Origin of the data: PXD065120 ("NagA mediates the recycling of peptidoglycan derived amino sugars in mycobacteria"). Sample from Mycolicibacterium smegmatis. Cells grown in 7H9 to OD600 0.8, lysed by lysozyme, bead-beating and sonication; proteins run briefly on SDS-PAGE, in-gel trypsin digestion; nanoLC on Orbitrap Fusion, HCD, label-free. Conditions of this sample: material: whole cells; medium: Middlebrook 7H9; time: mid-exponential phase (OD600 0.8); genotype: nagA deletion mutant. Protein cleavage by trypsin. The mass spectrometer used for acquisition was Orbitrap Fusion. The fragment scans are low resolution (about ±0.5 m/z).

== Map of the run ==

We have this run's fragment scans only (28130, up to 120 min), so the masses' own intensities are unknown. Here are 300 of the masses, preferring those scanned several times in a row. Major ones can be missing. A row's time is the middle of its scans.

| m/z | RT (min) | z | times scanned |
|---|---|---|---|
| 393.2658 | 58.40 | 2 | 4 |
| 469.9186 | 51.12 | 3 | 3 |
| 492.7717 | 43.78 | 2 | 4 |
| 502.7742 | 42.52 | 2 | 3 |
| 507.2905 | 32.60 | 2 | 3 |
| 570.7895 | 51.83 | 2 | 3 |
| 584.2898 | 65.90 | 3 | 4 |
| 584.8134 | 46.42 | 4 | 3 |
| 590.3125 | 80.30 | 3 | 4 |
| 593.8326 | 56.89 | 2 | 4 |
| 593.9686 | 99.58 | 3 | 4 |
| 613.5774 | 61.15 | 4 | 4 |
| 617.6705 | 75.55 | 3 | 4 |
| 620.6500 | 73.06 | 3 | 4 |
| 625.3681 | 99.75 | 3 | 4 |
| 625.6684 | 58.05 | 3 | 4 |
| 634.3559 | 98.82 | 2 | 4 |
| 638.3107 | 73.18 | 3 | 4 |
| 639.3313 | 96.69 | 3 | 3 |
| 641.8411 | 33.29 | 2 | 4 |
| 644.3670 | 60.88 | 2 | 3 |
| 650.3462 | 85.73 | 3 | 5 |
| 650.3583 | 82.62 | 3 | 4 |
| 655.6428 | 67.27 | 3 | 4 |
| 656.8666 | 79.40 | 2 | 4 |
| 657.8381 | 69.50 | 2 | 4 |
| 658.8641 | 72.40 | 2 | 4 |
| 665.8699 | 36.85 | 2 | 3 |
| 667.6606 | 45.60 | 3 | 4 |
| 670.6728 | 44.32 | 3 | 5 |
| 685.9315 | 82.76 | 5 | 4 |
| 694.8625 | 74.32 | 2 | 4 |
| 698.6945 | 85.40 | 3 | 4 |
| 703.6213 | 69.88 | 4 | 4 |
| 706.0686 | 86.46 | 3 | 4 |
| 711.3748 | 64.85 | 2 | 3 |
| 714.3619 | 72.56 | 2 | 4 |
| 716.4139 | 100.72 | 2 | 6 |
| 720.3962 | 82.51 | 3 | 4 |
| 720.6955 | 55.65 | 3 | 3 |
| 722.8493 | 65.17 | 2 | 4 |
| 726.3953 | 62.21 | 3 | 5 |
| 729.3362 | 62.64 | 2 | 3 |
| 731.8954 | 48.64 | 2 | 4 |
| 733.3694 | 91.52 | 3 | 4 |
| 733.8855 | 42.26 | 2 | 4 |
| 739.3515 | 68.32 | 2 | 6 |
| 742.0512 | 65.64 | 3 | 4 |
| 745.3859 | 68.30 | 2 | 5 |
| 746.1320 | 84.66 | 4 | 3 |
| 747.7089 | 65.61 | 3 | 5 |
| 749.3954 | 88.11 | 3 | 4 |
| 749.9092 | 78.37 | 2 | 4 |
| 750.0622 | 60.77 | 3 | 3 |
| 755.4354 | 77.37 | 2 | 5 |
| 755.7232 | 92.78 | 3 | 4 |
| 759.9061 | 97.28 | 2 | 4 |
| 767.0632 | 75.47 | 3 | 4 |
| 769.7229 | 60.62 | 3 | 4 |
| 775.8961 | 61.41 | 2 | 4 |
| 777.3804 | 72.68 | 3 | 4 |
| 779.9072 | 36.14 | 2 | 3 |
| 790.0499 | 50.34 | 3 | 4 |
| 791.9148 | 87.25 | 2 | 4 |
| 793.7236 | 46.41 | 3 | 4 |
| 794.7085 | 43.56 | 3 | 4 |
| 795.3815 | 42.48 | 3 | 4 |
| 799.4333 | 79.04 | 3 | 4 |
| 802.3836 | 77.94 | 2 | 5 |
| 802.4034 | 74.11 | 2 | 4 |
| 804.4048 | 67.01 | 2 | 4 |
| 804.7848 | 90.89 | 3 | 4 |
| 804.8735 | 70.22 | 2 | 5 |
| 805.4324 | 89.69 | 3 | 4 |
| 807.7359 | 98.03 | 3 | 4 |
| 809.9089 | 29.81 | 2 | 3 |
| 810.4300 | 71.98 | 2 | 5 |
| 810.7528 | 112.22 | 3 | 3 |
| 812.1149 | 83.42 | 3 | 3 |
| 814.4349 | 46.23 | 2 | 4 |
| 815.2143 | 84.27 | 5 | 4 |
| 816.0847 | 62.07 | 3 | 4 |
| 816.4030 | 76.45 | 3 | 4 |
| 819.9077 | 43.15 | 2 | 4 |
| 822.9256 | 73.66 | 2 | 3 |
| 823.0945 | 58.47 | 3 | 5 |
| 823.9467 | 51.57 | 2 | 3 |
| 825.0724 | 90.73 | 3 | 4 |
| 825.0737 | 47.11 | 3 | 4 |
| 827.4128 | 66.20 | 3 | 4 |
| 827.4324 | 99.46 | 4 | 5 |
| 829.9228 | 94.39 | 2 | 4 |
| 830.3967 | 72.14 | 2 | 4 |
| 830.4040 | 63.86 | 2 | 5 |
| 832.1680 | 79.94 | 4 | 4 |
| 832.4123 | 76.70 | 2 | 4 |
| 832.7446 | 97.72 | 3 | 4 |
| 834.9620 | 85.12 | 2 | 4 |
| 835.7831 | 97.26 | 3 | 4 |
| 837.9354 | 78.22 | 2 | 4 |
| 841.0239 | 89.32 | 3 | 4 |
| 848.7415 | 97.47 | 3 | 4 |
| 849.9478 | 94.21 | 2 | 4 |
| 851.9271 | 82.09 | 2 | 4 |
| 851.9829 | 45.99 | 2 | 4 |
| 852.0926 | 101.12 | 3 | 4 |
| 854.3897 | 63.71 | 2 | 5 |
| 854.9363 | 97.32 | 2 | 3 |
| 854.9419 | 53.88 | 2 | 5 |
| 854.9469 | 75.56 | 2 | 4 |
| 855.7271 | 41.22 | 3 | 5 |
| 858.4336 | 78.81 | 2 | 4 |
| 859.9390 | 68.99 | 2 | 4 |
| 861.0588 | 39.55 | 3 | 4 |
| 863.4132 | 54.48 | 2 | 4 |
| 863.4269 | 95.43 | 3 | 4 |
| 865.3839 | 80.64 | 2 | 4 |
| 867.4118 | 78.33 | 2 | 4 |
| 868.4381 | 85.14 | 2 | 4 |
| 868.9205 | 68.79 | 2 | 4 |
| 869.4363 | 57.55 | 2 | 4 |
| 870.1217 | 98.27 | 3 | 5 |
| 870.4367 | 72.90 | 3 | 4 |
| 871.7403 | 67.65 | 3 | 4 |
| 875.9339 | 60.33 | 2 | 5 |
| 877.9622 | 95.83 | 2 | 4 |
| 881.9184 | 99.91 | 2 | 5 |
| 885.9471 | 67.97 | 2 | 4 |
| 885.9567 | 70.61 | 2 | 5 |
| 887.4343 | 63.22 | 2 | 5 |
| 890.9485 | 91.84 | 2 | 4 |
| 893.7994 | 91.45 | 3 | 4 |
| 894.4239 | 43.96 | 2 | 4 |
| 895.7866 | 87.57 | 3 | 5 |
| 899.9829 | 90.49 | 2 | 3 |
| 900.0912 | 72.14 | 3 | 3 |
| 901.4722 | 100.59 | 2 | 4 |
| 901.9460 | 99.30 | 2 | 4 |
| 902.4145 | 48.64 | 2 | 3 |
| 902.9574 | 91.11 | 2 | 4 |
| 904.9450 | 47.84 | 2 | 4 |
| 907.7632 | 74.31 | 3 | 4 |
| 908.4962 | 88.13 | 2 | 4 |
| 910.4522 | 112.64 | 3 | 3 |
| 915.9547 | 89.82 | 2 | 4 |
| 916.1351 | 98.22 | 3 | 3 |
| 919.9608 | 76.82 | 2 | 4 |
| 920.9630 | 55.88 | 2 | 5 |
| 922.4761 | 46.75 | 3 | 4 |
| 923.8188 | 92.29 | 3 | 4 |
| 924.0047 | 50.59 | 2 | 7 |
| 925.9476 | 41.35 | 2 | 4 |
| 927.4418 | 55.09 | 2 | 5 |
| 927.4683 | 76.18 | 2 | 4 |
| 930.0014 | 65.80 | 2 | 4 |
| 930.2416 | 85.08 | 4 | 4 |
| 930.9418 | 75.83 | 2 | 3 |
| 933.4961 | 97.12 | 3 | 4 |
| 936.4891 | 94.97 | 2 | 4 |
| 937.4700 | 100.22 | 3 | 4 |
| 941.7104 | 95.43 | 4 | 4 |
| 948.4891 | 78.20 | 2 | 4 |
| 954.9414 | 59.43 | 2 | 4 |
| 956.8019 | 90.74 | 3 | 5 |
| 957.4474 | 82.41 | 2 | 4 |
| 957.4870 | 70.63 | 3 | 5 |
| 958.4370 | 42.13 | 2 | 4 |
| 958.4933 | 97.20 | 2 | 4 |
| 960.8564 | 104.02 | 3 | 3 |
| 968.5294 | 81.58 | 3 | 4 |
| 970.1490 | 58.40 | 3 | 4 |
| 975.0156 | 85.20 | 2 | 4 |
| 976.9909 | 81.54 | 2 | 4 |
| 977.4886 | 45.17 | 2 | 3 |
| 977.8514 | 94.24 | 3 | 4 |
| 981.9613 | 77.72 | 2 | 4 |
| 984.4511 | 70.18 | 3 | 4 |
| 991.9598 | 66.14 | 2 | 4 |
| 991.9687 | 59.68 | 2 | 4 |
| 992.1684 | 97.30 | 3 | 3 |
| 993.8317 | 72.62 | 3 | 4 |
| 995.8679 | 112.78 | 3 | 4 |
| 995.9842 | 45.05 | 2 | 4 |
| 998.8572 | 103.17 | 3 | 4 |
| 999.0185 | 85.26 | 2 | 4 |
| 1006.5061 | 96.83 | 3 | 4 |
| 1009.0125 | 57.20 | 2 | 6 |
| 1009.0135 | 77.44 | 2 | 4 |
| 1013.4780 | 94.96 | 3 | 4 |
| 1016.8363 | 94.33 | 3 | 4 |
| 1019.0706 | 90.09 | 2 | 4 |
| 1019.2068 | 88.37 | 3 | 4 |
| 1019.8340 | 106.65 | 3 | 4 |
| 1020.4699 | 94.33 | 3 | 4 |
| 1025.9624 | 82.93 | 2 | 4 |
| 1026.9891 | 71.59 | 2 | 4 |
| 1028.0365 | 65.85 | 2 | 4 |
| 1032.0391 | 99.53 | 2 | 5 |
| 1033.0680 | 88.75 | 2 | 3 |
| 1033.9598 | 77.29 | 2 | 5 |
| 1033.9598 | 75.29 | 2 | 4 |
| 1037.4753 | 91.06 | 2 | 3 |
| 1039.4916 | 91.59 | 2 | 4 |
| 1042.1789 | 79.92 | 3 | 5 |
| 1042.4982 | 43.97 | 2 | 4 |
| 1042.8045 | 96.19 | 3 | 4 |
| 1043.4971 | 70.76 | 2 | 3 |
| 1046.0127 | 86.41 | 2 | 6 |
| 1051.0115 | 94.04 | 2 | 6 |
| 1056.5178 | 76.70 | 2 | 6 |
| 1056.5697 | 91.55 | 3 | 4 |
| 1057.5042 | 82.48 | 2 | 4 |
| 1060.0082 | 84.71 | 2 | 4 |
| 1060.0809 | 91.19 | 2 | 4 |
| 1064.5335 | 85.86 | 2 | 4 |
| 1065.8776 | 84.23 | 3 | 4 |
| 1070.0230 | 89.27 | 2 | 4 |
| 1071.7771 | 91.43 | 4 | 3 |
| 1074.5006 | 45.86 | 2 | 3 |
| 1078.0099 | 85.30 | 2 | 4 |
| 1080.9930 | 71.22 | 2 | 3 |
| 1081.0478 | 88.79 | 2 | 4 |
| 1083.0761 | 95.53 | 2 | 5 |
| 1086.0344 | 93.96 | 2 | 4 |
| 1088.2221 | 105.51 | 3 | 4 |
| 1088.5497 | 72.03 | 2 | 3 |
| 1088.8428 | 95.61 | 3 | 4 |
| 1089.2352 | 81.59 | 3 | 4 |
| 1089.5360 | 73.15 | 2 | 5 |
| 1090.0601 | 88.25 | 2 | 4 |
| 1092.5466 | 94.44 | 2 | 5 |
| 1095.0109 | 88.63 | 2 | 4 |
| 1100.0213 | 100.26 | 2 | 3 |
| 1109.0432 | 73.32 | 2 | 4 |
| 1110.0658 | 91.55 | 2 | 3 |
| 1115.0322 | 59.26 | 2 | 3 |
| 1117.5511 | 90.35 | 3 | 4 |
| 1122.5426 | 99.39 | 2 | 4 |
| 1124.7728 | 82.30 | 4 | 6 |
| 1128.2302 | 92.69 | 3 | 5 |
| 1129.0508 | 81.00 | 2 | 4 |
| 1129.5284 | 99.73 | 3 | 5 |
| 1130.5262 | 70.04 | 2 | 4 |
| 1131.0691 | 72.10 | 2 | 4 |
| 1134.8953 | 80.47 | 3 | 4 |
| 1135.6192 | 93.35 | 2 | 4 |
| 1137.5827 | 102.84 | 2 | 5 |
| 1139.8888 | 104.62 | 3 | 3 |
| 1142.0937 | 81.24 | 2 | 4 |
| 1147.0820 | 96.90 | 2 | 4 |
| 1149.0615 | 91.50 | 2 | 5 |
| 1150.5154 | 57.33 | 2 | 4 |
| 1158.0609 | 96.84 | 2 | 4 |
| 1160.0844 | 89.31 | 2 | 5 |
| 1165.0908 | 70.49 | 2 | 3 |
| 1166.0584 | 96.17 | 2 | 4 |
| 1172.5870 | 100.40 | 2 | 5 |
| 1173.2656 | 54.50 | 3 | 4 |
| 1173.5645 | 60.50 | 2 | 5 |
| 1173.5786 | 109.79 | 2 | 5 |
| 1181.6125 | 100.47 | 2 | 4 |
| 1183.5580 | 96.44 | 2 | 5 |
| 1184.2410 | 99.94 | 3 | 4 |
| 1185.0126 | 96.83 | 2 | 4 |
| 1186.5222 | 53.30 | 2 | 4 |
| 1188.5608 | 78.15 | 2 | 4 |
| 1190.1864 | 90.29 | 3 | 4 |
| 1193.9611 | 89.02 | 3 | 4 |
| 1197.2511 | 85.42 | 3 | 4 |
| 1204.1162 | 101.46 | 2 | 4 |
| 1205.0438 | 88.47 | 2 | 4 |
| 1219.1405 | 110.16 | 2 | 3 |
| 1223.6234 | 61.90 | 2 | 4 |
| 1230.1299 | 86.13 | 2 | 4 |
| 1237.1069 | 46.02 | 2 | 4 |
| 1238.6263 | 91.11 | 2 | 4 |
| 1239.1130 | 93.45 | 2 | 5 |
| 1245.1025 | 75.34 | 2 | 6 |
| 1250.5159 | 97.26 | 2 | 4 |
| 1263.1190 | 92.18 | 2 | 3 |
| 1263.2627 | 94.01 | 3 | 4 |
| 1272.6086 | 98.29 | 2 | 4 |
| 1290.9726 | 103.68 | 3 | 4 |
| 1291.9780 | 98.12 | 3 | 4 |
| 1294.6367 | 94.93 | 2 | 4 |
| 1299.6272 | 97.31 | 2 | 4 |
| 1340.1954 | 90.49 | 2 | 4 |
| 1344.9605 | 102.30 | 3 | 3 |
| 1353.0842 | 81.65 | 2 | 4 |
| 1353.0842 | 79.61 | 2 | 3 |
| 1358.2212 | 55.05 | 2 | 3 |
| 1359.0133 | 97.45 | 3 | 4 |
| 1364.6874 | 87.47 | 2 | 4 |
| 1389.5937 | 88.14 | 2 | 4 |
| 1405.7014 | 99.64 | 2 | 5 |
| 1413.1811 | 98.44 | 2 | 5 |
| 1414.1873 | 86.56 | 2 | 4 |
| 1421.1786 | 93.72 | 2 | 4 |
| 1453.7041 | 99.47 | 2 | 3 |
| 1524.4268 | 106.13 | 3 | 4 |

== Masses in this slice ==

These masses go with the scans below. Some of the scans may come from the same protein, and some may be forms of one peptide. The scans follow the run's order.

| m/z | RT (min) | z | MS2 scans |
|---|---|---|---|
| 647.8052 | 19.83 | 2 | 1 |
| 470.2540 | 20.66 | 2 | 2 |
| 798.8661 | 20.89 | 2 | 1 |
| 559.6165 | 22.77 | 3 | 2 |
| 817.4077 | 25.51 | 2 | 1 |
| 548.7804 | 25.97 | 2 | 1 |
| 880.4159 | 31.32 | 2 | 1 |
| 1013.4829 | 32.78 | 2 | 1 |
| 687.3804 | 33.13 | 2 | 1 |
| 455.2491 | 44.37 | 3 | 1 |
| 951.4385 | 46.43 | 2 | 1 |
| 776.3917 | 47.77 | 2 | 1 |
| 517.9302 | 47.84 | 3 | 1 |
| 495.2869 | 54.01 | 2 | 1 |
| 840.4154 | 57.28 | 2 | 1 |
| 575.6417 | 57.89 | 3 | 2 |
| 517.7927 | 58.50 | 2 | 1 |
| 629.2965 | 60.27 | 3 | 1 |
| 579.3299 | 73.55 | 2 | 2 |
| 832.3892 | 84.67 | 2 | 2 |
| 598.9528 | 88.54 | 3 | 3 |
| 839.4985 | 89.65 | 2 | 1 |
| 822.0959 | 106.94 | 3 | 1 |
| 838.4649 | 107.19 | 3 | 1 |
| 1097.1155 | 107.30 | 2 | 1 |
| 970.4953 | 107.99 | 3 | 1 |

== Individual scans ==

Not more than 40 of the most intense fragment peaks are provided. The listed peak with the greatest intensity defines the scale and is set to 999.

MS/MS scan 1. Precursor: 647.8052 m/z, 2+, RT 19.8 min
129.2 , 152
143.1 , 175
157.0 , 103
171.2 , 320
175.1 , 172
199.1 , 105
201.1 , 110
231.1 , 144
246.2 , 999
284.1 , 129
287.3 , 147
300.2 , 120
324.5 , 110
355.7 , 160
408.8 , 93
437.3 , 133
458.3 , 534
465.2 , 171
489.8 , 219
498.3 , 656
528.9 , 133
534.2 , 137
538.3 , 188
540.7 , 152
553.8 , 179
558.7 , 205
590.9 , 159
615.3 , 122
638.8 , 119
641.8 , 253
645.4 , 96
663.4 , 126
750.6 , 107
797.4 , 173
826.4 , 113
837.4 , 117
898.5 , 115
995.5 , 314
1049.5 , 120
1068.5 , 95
Peaks accounted for: 175.1 [y(1)], 246.2 [y(2)], 458.3 [y(4)], 355.7 [y(6)²⁺], 797.4 [y(7)], 898.5 [y(8)], 995.5 [y(9)], 171.2 [b(2)], 300.2 [b(3)], 498.3 [b(5)], 837.4 [b(8)], 1049.5 [b(10)], 143.1 [a(2)], 638.8 [parent-H2O²⁺]
Peptide candidates:
1) VAEPTSHDPDAR, 0.99

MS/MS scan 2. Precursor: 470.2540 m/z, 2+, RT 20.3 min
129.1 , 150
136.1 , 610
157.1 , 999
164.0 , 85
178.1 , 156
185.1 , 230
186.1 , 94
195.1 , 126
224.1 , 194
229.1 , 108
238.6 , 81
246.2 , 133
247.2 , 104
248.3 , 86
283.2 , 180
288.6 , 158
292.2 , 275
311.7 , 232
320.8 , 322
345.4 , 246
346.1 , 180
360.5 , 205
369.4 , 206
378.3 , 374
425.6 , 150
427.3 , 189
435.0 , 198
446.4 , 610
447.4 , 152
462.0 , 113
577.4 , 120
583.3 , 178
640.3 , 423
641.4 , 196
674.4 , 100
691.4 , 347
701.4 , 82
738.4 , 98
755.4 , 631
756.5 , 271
Peaks accounted for: 246.2 [y(2)], 345.4 [y(3)], 446.4 [y(4)], 583.3 [y(5)], 292.2 [y(5)²⁺], 640.3 [y(6)], 320.8 [y(6)²⁺], 755.4 [y(7)], 378.3 [y(7)²⁺], 435.0 [y(8)²⁺], 185.1 [b(2)], 229.1 [y(2)-NH3], 577.4 [b(6)-H2O], 157.1 [a(2)], 447.4 [y(4) M+1], 641.4 [y(6) M+1], 756.5 [y(7) M+1]
Peptide candidates:
1) ALDGHTVAR, 0.99

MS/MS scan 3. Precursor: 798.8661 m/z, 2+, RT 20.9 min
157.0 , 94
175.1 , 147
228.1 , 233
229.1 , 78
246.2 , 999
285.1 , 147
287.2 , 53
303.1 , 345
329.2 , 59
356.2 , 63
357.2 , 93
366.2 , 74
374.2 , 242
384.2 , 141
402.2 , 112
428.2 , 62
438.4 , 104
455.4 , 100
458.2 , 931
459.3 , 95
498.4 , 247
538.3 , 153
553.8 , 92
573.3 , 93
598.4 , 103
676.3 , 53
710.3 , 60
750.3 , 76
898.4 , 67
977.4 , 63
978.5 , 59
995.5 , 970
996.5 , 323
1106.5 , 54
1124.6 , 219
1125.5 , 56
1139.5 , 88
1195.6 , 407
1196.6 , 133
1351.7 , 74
Against scan 1, the neutral mass is about 302.12 Da heavier. Recurring here: that scan's y(4), y(8) and y(9). Moved by the same mass: scan 1's b(8) to 1139.5 (b(12) here).
Peaks accounted for: 458.2 [y(4)], 573.3 [y(5)], 710.3 [y(6)], 898.4 [y(8)], 995.5 [y(9)], 498.4 [y(9)²⁺], 1124.6 [y(10)], 1195.6 [y(11)], 598.4 [y(11)²⁺], 303.1 [b(4)], 402.2 [b(5)], 1139.5 [b(12)], 977.4 [y(9)-H2O], 1106.5 [y(10)-H2O], 553.8 [y(10)-H2O²⁺], 157.0 [b(2)-H2O], 228.1 [b(3)-H2O], 285.1 [b(4)-H2O], 384.2 [b(5)-H2O], 455.4 [b(6)-H2O], 374.2 [a(5)], 175.1 [b(2) or y(1)], 246.2 [y(2) or b(3)], 459.3 [y(4) M+1], 996.5 [y(9) M+1], 1125.5 [y(10) M+1], 1196.6 [y(11) M+1]
Peptide candidates:
1) SSAGVAEPTSHDPDAR, 0.99

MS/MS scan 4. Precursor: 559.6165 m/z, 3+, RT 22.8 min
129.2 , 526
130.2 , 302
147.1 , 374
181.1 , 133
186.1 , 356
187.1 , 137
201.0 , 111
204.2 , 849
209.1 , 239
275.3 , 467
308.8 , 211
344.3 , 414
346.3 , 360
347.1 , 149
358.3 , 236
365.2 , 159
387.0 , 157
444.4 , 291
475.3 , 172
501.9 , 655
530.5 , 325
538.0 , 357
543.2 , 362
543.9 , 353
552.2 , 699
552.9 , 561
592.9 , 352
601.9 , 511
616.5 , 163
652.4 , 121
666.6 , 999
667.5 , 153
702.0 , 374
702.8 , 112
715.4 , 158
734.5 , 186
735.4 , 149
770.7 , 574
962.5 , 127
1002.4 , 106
Peaks accounted for: 147.1 [y(1)], 204.2 [y(2)], 275.3 [y(3)], 346.3 [y(4)], 475.3 [y(5)], 962.5 [y(10)], 770.7 [y(16)²⁺], 209.1 [b(2)], 365.2 [b(3)], 616.5 [b(6)], 308.8 [b(6)²⁺], 715.4 [b(7)], 358.3 [b(7)²⁺], 387.0 [b(8)²⁺], 1002.4 [b(10)], 501.9 [b(10)²⁺], 552.2 [b(11)²⁺], 601.9 [b(12)²⁺], 666.6 [b(13)²⁺], 702.0 [b(14)²⁺], 129.2 [y(1)-H2O], 186.1 [y(2)-H2O], 592.9 [b(12)-H2O²⁺], 181.1 [a(2)], 444.4 [b(9)²⁺ or y(9)-H2O²⁺]
Peptide candidates:
1) HARPPGVGDDTVEAAGK, 0.99

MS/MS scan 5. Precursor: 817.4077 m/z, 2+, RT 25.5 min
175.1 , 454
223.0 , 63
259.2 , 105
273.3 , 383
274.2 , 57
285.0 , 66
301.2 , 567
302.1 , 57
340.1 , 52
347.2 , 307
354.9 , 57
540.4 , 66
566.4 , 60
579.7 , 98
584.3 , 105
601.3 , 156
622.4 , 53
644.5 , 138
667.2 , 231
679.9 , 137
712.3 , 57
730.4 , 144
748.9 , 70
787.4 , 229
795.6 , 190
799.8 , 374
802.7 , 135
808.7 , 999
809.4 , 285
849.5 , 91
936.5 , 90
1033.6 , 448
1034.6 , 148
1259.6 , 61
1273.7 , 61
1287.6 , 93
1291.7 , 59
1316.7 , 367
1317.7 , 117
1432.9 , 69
Peaks accounted for: 175.1 [y(1)], 347.2 [y(3)], 849.5 [y(7)], 936.5 [y(8)], 1033.6 [y(9)], 667.2 [y(12)²⁺], 748.9 [y(13)²⁺], 301.2 [b(2)], 601.3 [b(5)], 1287.6 [b(11)], 644.5 [b(11)²⁺], 679.9 [b(12)²⁺], 730.4 [b(13)²⁺], 259.2 [y(2)-NH3], 622.4 [y(5)-NH3], 584.3 [b(5)-NH3], 273.3 [a(2)], 1259.6 [a(11)], 808.7 [parent-H2O²⁺], 1034.6 [y(9) M+1]
Peptide candidates:
1) HYSGRPSPLYEATR, 0.99

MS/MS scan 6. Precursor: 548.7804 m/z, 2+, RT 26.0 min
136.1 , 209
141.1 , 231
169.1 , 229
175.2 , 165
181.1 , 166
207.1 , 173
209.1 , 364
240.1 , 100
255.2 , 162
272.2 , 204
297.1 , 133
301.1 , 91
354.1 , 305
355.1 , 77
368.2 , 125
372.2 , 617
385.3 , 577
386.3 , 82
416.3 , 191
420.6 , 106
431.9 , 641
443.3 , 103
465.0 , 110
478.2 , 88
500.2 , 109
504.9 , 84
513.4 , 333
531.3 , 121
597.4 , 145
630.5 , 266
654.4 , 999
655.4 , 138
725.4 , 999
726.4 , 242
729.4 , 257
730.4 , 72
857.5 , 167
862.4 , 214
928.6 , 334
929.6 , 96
Peaks accounted for: 175.2 [y(1)], 272.2 [y(2)], 385.3 [y(3)], 597.4 [y(5)], 654.4 [y(6)], 725.4 [y(7)], 862.4 [y(8)], 431.9 [y(8)²⁺], 513.4 [y(9)²⁺], 372.2 [b(3)], 443.3 [b(4)], 255.2 [y(2)-NH3], 368.2 [y(3)-NH3], 354.1 [b(3)-H2O], 207.1 [a(2)], 500.2 [b(5) or y(4)], 136.1 [immonium Y], 355.1 [b(3)-H2O M+1], 386.3 [y(3) M+1], 655.4 [y(6) M+1], 726.4 [y(7) M+1]
Peptide candidates:
1) AYHAGPDLPR, 0.99

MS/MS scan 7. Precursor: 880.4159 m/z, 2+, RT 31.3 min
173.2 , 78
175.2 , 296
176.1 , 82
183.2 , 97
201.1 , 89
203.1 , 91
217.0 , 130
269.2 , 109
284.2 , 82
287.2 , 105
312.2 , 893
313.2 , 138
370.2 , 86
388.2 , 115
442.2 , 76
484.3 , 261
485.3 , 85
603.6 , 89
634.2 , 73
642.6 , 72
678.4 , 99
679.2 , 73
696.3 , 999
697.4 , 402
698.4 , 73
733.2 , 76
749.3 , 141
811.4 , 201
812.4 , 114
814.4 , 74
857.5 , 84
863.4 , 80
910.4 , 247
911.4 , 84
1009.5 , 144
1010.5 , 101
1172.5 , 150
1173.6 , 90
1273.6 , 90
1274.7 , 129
Peaks accounted for: 175.2 [y(1)], 312.2 [y(2)], 484.3 [y(4)], 696.3 [y(6)], 811.4 [y(7)], 910.4 [y(8)], 1009.5 [y(9)], 1172.5 [y(10)], 1273.6 [y(11)], 201.1 [b(2)], 678.4 [y(6)-H2O], 183.2 [b(2)-H2O], 284.2 [b(3)-H2O], 733.2 [b(7)-H2O], 173.2 [a(2)], 485.3 [y(4) M+1], 697.4 [y(6) M+1], 812.4 [y(7) M+1], 911.4 [y(8) M+1], 1010.5 [y(9) M+1], 1173.6 [y(10) M+1]
Peptide candidates:
1) VTTGQTYVVDPDGDHR, 0.99

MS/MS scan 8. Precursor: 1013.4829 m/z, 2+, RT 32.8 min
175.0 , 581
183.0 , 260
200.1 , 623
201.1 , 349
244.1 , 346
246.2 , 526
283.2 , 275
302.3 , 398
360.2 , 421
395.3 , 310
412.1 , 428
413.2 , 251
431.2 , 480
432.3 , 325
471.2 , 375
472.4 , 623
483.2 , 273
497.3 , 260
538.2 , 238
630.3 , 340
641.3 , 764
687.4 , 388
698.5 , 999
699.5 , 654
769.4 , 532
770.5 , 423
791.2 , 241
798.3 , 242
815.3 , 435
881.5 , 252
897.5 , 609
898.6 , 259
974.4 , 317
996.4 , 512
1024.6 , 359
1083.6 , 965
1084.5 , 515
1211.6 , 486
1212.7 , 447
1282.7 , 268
Peaks accounted for: 175.0 [y(1)], 246.2 [y(2)], 360.2 [y(3)], 431.2 [y(4)], 641.3 [y(6)], 698.5 [y(7)], 769.4 [y(8)], 897.5 [y(9)], 1083.6 [y(11)], 1211.6 [y(12)], 1282.7 [y(13)], 200.1 [b(2)], 630.3 [b(6)], 815.3 [b(8)], 183.0 [b(2)-NH3], 283.2 [b(3)-H2O], 483.2 [b(5)-H2O], 798.3 [b(8)-NH3], 996.4 [b(10)-H2O], 898.6 [y(9) M+1], 1084.5 [y(11) M+1], 1212.7 [y(12) M+1]
Peptide candidates:
1) AQTEAENAQADQAGPLANAR, 0.99

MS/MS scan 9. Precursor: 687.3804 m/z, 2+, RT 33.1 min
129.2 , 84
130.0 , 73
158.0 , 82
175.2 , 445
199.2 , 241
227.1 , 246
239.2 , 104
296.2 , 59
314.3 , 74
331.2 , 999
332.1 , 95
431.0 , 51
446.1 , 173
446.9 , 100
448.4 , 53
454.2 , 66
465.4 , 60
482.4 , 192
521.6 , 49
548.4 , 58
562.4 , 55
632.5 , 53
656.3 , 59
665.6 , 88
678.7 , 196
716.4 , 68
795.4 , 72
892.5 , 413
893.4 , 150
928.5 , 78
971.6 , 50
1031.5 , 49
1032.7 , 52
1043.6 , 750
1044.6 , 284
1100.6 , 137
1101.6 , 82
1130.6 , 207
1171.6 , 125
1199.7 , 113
Peaks accounted for: 175.2 [y(1)], 331.2 [y(3)], 446.1 [y(4)], 632.5 [y(6)], 795.4 [y(7)], 892.5 [y(8)], 227.1 [b(2)], 482.4 [b(4)], 928.5 [b(8)], 1043.6 [b(9)], 1100.6 [b(10)], 1199.7 [b(11)], 158.0 [y(1)-NH3], 314.3 [y(3)-NH3], 1031.5 [y(9)-NH3], 1130.6 [y(10)-NH3], 465.4 [b(4)-NH3], 562.4 [b(5)-NH3], 199.2 [a(2)], 1171.6 [a(11)], 893.4 [y(8) M+1], 1044.6 [b(9) M+1], 1101.6 [b(10) M+1]
Peptide candidates:
1) IIVRPYGEDGVR, 0.99

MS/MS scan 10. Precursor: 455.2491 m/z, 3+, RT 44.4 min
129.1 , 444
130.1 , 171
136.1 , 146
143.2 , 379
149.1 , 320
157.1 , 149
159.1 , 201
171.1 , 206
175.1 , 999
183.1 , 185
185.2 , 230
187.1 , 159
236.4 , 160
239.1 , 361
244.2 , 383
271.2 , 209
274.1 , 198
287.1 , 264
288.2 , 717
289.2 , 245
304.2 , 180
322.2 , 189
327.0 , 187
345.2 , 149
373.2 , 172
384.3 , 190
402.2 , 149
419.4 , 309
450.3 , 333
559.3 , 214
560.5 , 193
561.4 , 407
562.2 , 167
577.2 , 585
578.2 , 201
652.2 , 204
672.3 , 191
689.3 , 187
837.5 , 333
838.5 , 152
Peaks accounted for: 450.3 [y(3)], 652.2 [y(5)], 327.0 [y(5)²⁺], 837.5 [y(8)], 419.4 [y(8)²⁺], 244.2 [b(3)], 129.1 [y(1)-H2O], 838.5 [y(8) M+1]
Peptide candidates:
1) SGVLGLGGASDFRK, 0.90

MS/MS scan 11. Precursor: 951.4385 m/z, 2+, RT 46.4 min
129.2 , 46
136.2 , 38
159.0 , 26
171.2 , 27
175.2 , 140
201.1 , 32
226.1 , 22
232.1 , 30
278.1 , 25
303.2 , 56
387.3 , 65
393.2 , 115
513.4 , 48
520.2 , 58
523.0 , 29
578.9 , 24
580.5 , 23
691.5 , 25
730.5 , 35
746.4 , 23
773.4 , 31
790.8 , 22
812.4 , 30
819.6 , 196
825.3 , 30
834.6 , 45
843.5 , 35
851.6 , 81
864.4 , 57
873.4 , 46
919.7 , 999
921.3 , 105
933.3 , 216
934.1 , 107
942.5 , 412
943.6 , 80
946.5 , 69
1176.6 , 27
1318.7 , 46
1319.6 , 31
Peaks accounted for: 175.2 [y(1)], 393.2 [y(3)], 851.6 [y(14)²⁺], 201.1 [b(2)], 520.2 [b(4)], 730.5 [b(6)], 946.5 [b(8)], 1176.6 [b(10)], 864.4 [b(15)²⁺], 942.5 [parent-H2O²⁺], 136.2 [immonium Y]
Peptide candidates:
1) AEYRPITDTEAM[Oxidation]DAFR, 0.99

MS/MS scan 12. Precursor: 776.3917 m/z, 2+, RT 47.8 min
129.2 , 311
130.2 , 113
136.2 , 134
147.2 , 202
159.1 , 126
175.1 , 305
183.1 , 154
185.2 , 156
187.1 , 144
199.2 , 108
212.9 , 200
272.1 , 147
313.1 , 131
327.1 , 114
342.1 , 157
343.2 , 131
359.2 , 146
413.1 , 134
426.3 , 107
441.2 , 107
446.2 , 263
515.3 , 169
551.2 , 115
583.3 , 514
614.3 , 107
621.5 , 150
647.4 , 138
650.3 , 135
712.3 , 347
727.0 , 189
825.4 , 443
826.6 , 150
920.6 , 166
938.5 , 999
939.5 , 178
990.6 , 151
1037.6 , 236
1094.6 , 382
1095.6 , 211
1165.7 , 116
Peaks accounted for: 175.1 [y(1)], 446.2 [y(4)], 583.3 [y(5)], 712.3 [y(6)], 825.4 [y(7)], 938.5 [y(8)], 1037.6 [y(9)], 1094.6 [y(10)], 1165.7 [y(11)], 727.0 [y(14)²⁺], 272.1 [b(3)], 515.3 [b(6)], 614.3 [b(7)], 920.6 [y(8)-H2O], 441.2 [b(5)-NH3], 129.2 [a(2)], 359.2 [a(4)], 826.6 [y(7) M+1], 939.5 [y(8) M+1], 1095.6 [y(10) M+1]
Peptide candidates:
1) VGDDAGVLLEHGVDR, 0.99

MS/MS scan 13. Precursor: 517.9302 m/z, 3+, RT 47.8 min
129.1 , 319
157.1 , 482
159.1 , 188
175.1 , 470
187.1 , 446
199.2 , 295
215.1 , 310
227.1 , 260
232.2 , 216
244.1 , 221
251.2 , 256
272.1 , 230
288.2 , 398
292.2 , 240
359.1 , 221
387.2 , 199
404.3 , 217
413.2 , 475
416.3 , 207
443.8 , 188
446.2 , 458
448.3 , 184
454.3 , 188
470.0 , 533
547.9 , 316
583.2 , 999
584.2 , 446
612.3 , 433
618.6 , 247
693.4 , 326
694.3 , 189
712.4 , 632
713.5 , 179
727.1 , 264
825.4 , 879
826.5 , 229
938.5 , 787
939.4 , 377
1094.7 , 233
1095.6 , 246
Same neutral mass as scan 12, in a different charge state and at about the same time. Recurring here: that scan's b(3), y(1), y(4), y(6), y(7), y(8), y(10) and y(14)²⁺.
Peaks accounted for: 175.1 [y(1)], 446.2 [y(4)], 292.2 [y(5)²⁺], 712.4 [y(6)], 825.4 [y(7)], 413.2 [y(7)²⁺], 938.5 [y(8)], 470.0 [y(8)²⁺], 1094.7 [y(10)], 547.9 [y(10)²⁺], 727.1 [y(14)²⁺], 157.1 [b(2)], 272.1 [b(3)], 387.2 [b(4)], 404.3 [y(7)-H2O²⁺], 129.1 [a(2)], 244.1 [a(3)], 359.1 [a(4)], 583.2 [y(5) or y(11)²⁺], 713.5 [y(6) M+1], 826.5 [y(7) M+1], 939.4 [y(8) M+1]
Peptide candidates:
1) VGDDAGVLLEHGVDR, 0.99

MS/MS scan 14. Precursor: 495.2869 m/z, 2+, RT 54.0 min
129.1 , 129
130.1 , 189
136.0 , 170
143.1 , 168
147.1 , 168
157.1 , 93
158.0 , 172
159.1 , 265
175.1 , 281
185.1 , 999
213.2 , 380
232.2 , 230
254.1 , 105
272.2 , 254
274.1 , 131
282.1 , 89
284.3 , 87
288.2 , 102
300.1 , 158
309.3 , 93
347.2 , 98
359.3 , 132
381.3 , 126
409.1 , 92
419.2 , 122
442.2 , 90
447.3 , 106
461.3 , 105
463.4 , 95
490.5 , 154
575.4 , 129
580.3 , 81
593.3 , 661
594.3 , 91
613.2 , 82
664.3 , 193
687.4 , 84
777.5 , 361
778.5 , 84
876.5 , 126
Peaks accounted for: 147.1 [y(1)], 381.3 [y(3)], 593.3 [y(5)], 664.3 [y(6)], 777.5 [y(7)], 876.5 [y(8)], 213.2 [b(2)], 129.1 [y(1)-H2O], 130.1 [y(1)-NH3], 185.1 [a(2)], 594.3 [y(5) M+1], 778.5 [y(7) M+1]
Peptide candidates:
1) IVLAPDSFK, 0.99

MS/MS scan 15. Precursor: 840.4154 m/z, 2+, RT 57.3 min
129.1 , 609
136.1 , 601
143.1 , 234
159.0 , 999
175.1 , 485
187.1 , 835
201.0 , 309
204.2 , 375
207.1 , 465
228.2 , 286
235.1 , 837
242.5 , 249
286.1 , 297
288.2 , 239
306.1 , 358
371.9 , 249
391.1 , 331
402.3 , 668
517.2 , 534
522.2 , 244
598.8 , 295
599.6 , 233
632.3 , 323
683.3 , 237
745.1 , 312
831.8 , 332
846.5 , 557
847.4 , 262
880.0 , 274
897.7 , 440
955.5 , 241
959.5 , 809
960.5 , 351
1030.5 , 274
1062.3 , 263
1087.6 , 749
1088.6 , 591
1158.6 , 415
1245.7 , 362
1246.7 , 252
Peaks accounted for: 175.1 [y(1)], 402.3 [y(4)], 517.2 [y(5)], 632.3 [y(6)], 846.5 [y(8)], 959.5 [y(9)], 1087.6 [y(11)], 1158.6 [y(12)], 1245.7 [y(13)], 235.1 [b(2)], 306.1 [b(3)], 522.2 [b(5)], 288.2 [b(3)-H2O], 207.1 [a(2)], 1030.5 [y(10) or b(11)-H2O], 831.8 [parent-H2O²⁺], 847.4 [y(8) M+1], 960.5 [y(9) M+1], 1088.6 [y(11) M+1], 1246.7 [y(13) M+1]
Peptide candidates:
1) YAAESAGALTLDDGAVR, 0.99

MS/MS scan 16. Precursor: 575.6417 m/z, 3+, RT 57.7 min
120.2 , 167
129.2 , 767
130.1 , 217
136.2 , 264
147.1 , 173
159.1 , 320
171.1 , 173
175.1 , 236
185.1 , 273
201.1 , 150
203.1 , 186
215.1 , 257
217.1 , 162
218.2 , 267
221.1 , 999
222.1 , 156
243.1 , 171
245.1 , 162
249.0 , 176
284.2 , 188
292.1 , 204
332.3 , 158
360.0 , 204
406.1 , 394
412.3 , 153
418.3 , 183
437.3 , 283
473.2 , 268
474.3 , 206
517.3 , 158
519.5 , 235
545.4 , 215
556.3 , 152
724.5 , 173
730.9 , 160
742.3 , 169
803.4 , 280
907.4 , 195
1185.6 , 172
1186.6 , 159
Peaks accounted for: 147.1 [y(1)], 218.2 [y(2)], 803.4 [y(7)], 1185.6 [y(11)], 249.0 [b(2)], 724.5 [b(6)], 519.5 [b(9)²⁺], 129.2 [y(1)-H2O], 201.1 [y(2)-NH3], 556.3 [y(5)-NH3], 221.1 [a(2)], 412.3 [b(3) or b(7)²⁺], 120.2 [immonium F], 136.2 [immonium Y], 1186.6 [y(11) M+1]
Peptide candidates:
1) TFYKPSVVDDELIAK, 0.99

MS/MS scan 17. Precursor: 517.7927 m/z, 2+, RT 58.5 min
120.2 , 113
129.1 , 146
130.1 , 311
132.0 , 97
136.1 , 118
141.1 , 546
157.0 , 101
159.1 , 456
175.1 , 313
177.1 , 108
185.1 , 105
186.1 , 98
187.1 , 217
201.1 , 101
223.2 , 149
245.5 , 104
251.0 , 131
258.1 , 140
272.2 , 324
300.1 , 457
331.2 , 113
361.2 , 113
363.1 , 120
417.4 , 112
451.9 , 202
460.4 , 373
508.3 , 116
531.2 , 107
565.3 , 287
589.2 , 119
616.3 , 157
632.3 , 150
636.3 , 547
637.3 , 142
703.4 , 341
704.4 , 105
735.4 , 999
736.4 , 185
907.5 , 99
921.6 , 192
Peaks accounted for: 175.1 [y(1)], 508.3 [y(4)], 565.3 [y(5)], 636.3 [y(6)], 735.4 [y(7)], 921.6 [y(8)], 300.1 [b(2)], 157.0 [y(1)-H2O], 272.2 [a(2)], 136.1 [immonium Y], 159.1 [immonium W], 637.3 [y(6) M+1], 736.4 [y(7) M+1]
Peptide candidates:
1) IWVAGYAVR, 0.99

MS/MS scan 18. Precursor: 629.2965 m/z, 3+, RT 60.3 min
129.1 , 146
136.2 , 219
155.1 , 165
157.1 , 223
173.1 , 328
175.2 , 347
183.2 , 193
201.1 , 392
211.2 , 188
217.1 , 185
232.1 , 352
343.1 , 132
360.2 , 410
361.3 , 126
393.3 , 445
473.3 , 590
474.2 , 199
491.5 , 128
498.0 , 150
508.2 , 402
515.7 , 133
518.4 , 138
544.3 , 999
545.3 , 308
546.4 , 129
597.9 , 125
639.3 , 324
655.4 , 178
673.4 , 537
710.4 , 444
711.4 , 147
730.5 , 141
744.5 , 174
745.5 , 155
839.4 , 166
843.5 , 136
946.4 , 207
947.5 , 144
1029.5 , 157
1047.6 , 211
Compared with scan 11, the neutral mass is about 15.99 Da lighter. The peaks in common include scan 11's b(2), b(6), b(8), y(1) and y(3). Moved by the same mass, divided by the ion's charge: scan 11's y(14)²⁺ to 843.5.
Peaks accounted for: 175.2 [y(1)], 393.3 [y(3)], 508.2 [y(4)], 639.3 [y(5)], 710.4 [y(6)], 839.4 [y(7)], 843.5 [y(14)²⁺], 201.1 [b(2)], 730.5 [b(6)], 946.4 [b(8)], 1047.6 [b(9)], 157.1 [y(1)-H2O], 1029.5 [b(9)-H2O], 173.1 [a(2)], 136.2 [immonium Y], 711.4 [y(6) M+1], 947.5 [b(8) M+1]
Peptide candidates:
1) AEYRPITDTEAMDAFR, 0.99

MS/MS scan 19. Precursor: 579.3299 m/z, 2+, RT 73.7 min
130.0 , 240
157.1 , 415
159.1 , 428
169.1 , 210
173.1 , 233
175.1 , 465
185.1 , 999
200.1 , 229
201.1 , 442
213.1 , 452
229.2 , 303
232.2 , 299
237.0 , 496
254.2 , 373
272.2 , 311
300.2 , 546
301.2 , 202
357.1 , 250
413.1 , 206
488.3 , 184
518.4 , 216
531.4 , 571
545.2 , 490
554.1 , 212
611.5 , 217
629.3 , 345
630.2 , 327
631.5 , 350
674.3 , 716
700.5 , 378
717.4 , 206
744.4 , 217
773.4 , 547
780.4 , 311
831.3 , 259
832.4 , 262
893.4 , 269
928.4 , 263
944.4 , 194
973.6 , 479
Peaks accounted for: 175.1 [y(1)], 232.2 [y(2)], 545.2 [y(5)], 674.3 [y(6)], 773.4 [y(7)], 973.6 [y(9)], 185.1 [b(2)], 272.2 [b(3)], 254.2 [b(3)-H2O], 157.1 [a(2) or y(1)-H2O]
Peptide candidates:
1) LASLVEAIEGR, 0.99

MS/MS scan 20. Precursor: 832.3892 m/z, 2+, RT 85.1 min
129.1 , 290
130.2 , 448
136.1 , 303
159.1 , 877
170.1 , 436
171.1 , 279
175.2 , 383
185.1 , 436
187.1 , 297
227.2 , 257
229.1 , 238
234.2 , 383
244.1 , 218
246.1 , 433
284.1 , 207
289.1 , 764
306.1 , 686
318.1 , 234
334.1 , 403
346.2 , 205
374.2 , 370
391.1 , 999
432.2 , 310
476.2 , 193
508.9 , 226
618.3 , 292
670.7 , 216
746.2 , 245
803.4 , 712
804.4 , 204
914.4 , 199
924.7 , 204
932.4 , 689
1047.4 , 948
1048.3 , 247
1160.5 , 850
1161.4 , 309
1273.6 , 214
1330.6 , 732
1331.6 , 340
Peaks accounted for: 175.2 [y(1)], 246.1 [y(2)], 432.2 [y(4)], 618.3 [y(6)], 746.2 [y(7)], 803.4 [y(8)], 932.4 [y(9)], 1047.4 [y(10)], 1160.5 [y(11)], 1273.6 [y(12)], 1330.6 [y(13)], 334.1 [b(2)], 391.1 [b(3)], 229.1 [y(2)-NH3], 914.4 [y(9)-H2O], 306.1 [a(2)], 476.2 [a(4)], 804.4 [y(8) M+1], 1048.3 [y(10) M+1], 1161.4 [y(11) M+1], 1331.6 [y(13) M+1]
Peptide candidates:
1) WFGLLDEGQGEGEAR, 0.99

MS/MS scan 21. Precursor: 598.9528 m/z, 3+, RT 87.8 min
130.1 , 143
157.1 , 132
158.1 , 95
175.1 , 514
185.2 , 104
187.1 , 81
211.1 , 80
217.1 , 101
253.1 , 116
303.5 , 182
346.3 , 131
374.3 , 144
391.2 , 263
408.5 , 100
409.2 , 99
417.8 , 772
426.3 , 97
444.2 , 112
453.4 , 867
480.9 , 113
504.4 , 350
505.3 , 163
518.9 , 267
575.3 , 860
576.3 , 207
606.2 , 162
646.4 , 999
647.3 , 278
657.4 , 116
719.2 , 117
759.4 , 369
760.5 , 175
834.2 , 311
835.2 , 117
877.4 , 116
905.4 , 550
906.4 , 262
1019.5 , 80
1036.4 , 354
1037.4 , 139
Peaks accounted for: 175.1 [y(1)], 391.2 [y(3)], 504.4 [y(4)], 575.3 [y(5)], 646.4 [y(6)], 759.4 [y(7)], 253.1 [b(2)], 606.2 [b(5)], 719.2 [b(6)], 834.2 [b(7)], 417.8 [b(7)²⁺], 905.4 [b(8)], 453.4 [b(8)²⁺], 1036.4 [b(9)], 518.9 [b(9)²⁺], 346.3 [b(9)³⁺], 157.1 [y(1)-H2O], 374.3 [y(3)-NH3], 444.2 [b(8)-H2O²⁺], 1019.5 [b(9)-NH3], 576.3 [y(5) M+1], 647.3 [y(6) M+1], 760.5 [y(7) M+1], 835.2 [b(7) M+1], 906.4 [b(8) M+1], 1037.4 [b(9) M+1]
Peptide candidates:
1) DHTHDLDAMLAAITDR, 0.99

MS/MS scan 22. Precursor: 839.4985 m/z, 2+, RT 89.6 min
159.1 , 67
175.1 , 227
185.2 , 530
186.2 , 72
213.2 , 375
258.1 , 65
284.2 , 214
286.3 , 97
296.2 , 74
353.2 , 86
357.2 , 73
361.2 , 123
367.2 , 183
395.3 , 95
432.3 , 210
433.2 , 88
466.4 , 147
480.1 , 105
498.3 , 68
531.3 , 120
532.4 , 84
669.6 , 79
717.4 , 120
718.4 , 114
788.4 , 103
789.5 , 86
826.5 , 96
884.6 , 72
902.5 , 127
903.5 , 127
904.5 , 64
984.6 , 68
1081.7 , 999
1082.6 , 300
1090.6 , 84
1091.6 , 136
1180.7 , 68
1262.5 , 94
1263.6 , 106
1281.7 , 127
Peaks accounted for: 175.1 [y(1)], 826.5 [y(7)], 984.6 [y(9)], 1081.7 [y(10)], 1180.7 [y(11)], 1281.7 [y(12)], 213.2 [b(2)], 284.2 [b(3)], 498.3 [b(5)], 185.2 [a(2)], 1082.6 [y(10) M+1]
Peptide candidates:
1) LVAITVPGTPIEQALR, 0.99

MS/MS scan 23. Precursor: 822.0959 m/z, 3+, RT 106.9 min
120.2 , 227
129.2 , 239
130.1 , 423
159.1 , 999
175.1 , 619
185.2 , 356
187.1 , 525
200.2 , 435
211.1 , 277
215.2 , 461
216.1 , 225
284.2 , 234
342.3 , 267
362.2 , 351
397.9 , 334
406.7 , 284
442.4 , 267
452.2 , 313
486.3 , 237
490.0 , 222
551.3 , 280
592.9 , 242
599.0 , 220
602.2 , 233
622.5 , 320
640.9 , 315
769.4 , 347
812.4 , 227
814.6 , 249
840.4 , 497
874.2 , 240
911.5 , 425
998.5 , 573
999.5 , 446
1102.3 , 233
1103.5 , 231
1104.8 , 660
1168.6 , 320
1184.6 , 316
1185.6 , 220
Peaks accounted for: 175.1 [y(1)], 452.2 [y(3)], 551.3 [y(4)], 622.5 [y(5)], 769.4 [y(6)], 840.4 [y(7)], 911.5 [y(8)], 998.5 [y(9)], 1184.6 [y(10)], 592.9 [y(10)²⁺], 1168.6 [y(23)²⁺], 200.2 [b(2)], 342.3 [b(4)], 812.4 [b(9)], 406.7 [b(9)²⁺], 442.4 [b(10)²⁺], 640.9 [b(14)²⁺], 120.2 [immonium F], 159.1 [immonium W], 999.5 [y(9) M+1], 1185.6 [y(10) M+1]
Peptide candidates:
1) QAAASVGQVALVNAWSAAFAVYNR, 0.99

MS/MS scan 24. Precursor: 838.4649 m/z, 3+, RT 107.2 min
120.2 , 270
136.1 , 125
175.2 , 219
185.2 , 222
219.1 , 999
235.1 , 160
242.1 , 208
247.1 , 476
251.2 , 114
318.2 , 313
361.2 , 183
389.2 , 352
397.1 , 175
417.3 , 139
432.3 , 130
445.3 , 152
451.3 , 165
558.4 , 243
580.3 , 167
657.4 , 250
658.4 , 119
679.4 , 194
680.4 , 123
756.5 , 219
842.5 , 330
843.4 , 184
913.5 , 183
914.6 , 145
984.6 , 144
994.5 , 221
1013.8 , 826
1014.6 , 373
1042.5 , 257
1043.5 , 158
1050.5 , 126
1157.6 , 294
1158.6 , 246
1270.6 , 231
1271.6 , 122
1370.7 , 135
Peaks accounted for: 175.2 [y(1)], 451.3 [y(3)], 580.3 [y(4)], 679.4 [y(5)], 842.5 [y(6)], 913.5 [y(7)], 1042.5 [y(8)], 1157.6 [y(9)], 1270.6 [y(10)], 1013.8 [y(17)²⁺], 756.5 [y(20)³⁺], 247.1 [b(2)], 318.2 [b(3)], 389.2 [b(4)], 219.1 [a(2)], 120.2 [immonium F], 136.1 [immonium Y], 843.4 [y(6) M+1], 1043.5 [y(8) M+1], 1158.6 [y(9) M+1], 1271.6 [y(10) M+1]
Peptide candidates:
1) FVAAVPPHILVVLDEAYVEYIR, 0.99

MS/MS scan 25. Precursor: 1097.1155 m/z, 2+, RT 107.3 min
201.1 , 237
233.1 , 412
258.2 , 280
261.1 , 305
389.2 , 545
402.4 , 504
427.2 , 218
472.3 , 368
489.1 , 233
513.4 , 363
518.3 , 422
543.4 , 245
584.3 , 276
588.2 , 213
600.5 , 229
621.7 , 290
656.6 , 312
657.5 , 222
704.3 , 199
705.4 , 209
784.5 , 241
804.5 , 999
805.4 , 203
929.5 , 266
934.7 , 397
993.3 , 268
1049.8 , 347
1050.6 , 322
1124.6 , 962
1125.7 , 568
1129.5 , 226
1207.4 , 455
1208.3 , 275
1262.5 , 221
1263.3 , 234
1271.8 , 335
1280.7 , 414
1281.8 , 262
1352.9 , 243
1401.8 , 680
Peaks accounted for: 489.1 [y(5)], 1124.6 [y(12)], 1280.7 [y(14)], 201.1 [b(2)], 472.3 [b(5)], 656.6 [b(7)], 543.4 [y(6)-NH3], 1125.7 [y(12) M+1], 1281.8 [y(14) M+1]
Peptide candidates:
1) LSSALLAADAGVPVLLAAAADAGR, 0.90

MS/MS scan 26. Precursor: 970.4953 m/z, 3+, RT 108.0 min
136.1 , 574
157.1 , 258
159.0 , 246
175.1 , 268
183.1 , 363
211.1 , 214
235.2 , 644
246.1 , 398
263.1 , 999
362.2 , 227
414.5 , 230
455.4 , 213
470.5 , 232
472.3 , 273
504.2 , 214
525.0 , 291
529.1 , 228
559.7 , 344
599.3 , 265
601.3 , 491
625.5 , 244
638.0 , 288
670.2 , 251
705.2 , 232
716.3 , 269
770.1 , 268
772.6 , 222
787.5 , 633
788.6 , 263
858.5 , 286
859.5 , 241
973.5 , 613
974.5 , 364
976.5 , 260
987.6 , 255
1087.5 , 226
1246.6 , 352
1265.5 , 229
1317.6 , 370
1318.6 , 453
Peaks accounted for: 175.1 [y(1)], 246.1 [y(2)], 472.3 [y(4)], 601.3 [y(5)], 716.3 [y(6)], 858.5 [y(8)], 973.5 [y(9)], 1246.6 [y(11)], 1317.6 [y(12)], 263.1 [b(2)], 362.2 [b(3)], 705.2 [b(14)²⁺], 157.1 [y(1)-H2O], 235.2 [a(2)], 136.1 [immonium Y], 974.5 [y(9) M+1]
Peptide candidates:
1) VYVPFSATSVSQAAAIAC[Carbamidomethyl]LDAADELLAR, 0.90

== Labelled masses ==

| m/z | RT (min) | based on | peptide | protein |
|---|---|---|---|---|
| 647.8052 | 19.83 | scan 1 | VAEPTSHDPDAR | trpB |
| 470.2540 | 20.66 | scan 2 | ALDGHTVAR | proB |
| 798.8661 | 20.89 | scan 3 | SSAGVAEPTSHDPDAR | trpB |
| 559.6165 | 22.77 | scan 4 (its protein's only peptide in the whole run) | HARPPGVGDDTVEAAGK | Uncharacterized protein (A0QUY0) (rests on one peptide) |
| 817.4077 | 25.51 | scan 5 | HYSGRPSPLYEATR | trpB |
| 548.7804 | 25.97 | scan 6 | AYHAGPDLPR | trpB |
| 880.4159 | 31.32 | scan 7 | VTTGQTYVVDPDGDHR | carA |
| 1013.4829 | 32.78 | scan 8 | AQTEAENAQADQAGPLANAR | Spfh domain/band 7 family protein, putative (A0QSL1) |
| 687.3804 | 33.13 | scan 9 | IIVRPYGEDGVR | pat |
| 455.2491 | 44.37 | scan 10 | SGVLGLGGASDFRK | ackA |
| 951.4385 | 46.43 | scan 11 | AEYRPITDTEAM[Oxidation]DAFR | trpB |
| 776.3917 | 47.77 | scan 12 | VGDDAGVLLEHGVDR | Glycerate kinase (A0QVC7) |
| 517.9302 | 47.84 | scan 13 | VGDDAGVLLEHGVDR | Glycerate kinase (A0QVC7) |
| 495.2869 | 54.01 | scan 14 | IVLAPDSFK | Glycerate kinase (A0QVC7) |
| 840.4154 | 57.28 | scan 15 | YAAESAGALTLDDGAVR | proB |
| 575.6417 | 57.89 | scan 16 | TFYKPSVVDDELIAK | ackA |
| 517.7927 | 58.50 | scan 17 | IWVAGYAVR | carA |
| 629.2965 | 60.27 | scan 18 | AEYRPITDTEAMDAFR | trpB |
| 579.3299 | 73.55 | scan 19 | LASLVEAIEGR | proB |
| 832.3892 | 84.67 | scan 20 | WFGLLDEGQGEGEAR | trpB |
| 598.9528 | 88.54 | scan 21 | DHTHDLDAMLAAITDR | pat |
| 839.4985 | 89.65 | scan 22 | LVAITVPGTPIEQALR | Glycerate kinase (A0QVC7) |
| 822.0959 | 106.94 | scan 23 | QAAASVGQVALVNAWSAAFAVYNR | proB |
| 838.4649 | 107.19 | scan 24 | FVAAVPPHILVVLDEAYVEYIR | pat |
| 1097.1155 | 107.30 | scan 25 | LSSALLAADAGVPVLLAAAADAGR | proB |
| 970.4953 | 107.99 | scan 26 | VYVPFSATSVSQAAAIAC[Carbamidomethyl]LDAADELLAR | pat |

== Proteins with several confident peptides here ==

- Scans 1, 3, 5, 6, 11, 18 and 20: 6 peptides of Tryptophan synthase beta chain (trpB, I7G1G4). These scans cover residues 2-27, 72-85, 344-359 and 411-425 of its 425 residues.
- Scans 2, 15, 19, 23 and 25: 5 peptides of Glutamate 5-kinase (proB, A0R148). These scans cover residues 35-45, 80-103, 227-250, 277-293 and 324-332 of its 370 residues.
- Scans 7 and 17: 2 peptides of Carbamoyl phosphate synthase small chain (carA, I7G8A7). These scans cover residues 84-92 and 172-187 of its 382 residues.
- Scans 9, 21, 24 and 26: 4 peptides of Aromatic amino acid aminotransferase (pat, A0R5X8). These scans cover residues 129-144, 169-190, 240-267 and 317-328 of its 361 residues.
- Scans 10 and 16: 2 peptides of Acetate kinase (ackA, A0QQK1). These scans cover residues 78-92 and 252-265 of its 376 residues.
- Scans 12, 13, 14 and 22: 3 peptides of Glycerate kinase (MSMEG_2528, A0QVC7). These scans cover residues 3-11 and 326-356 of its 374 residues.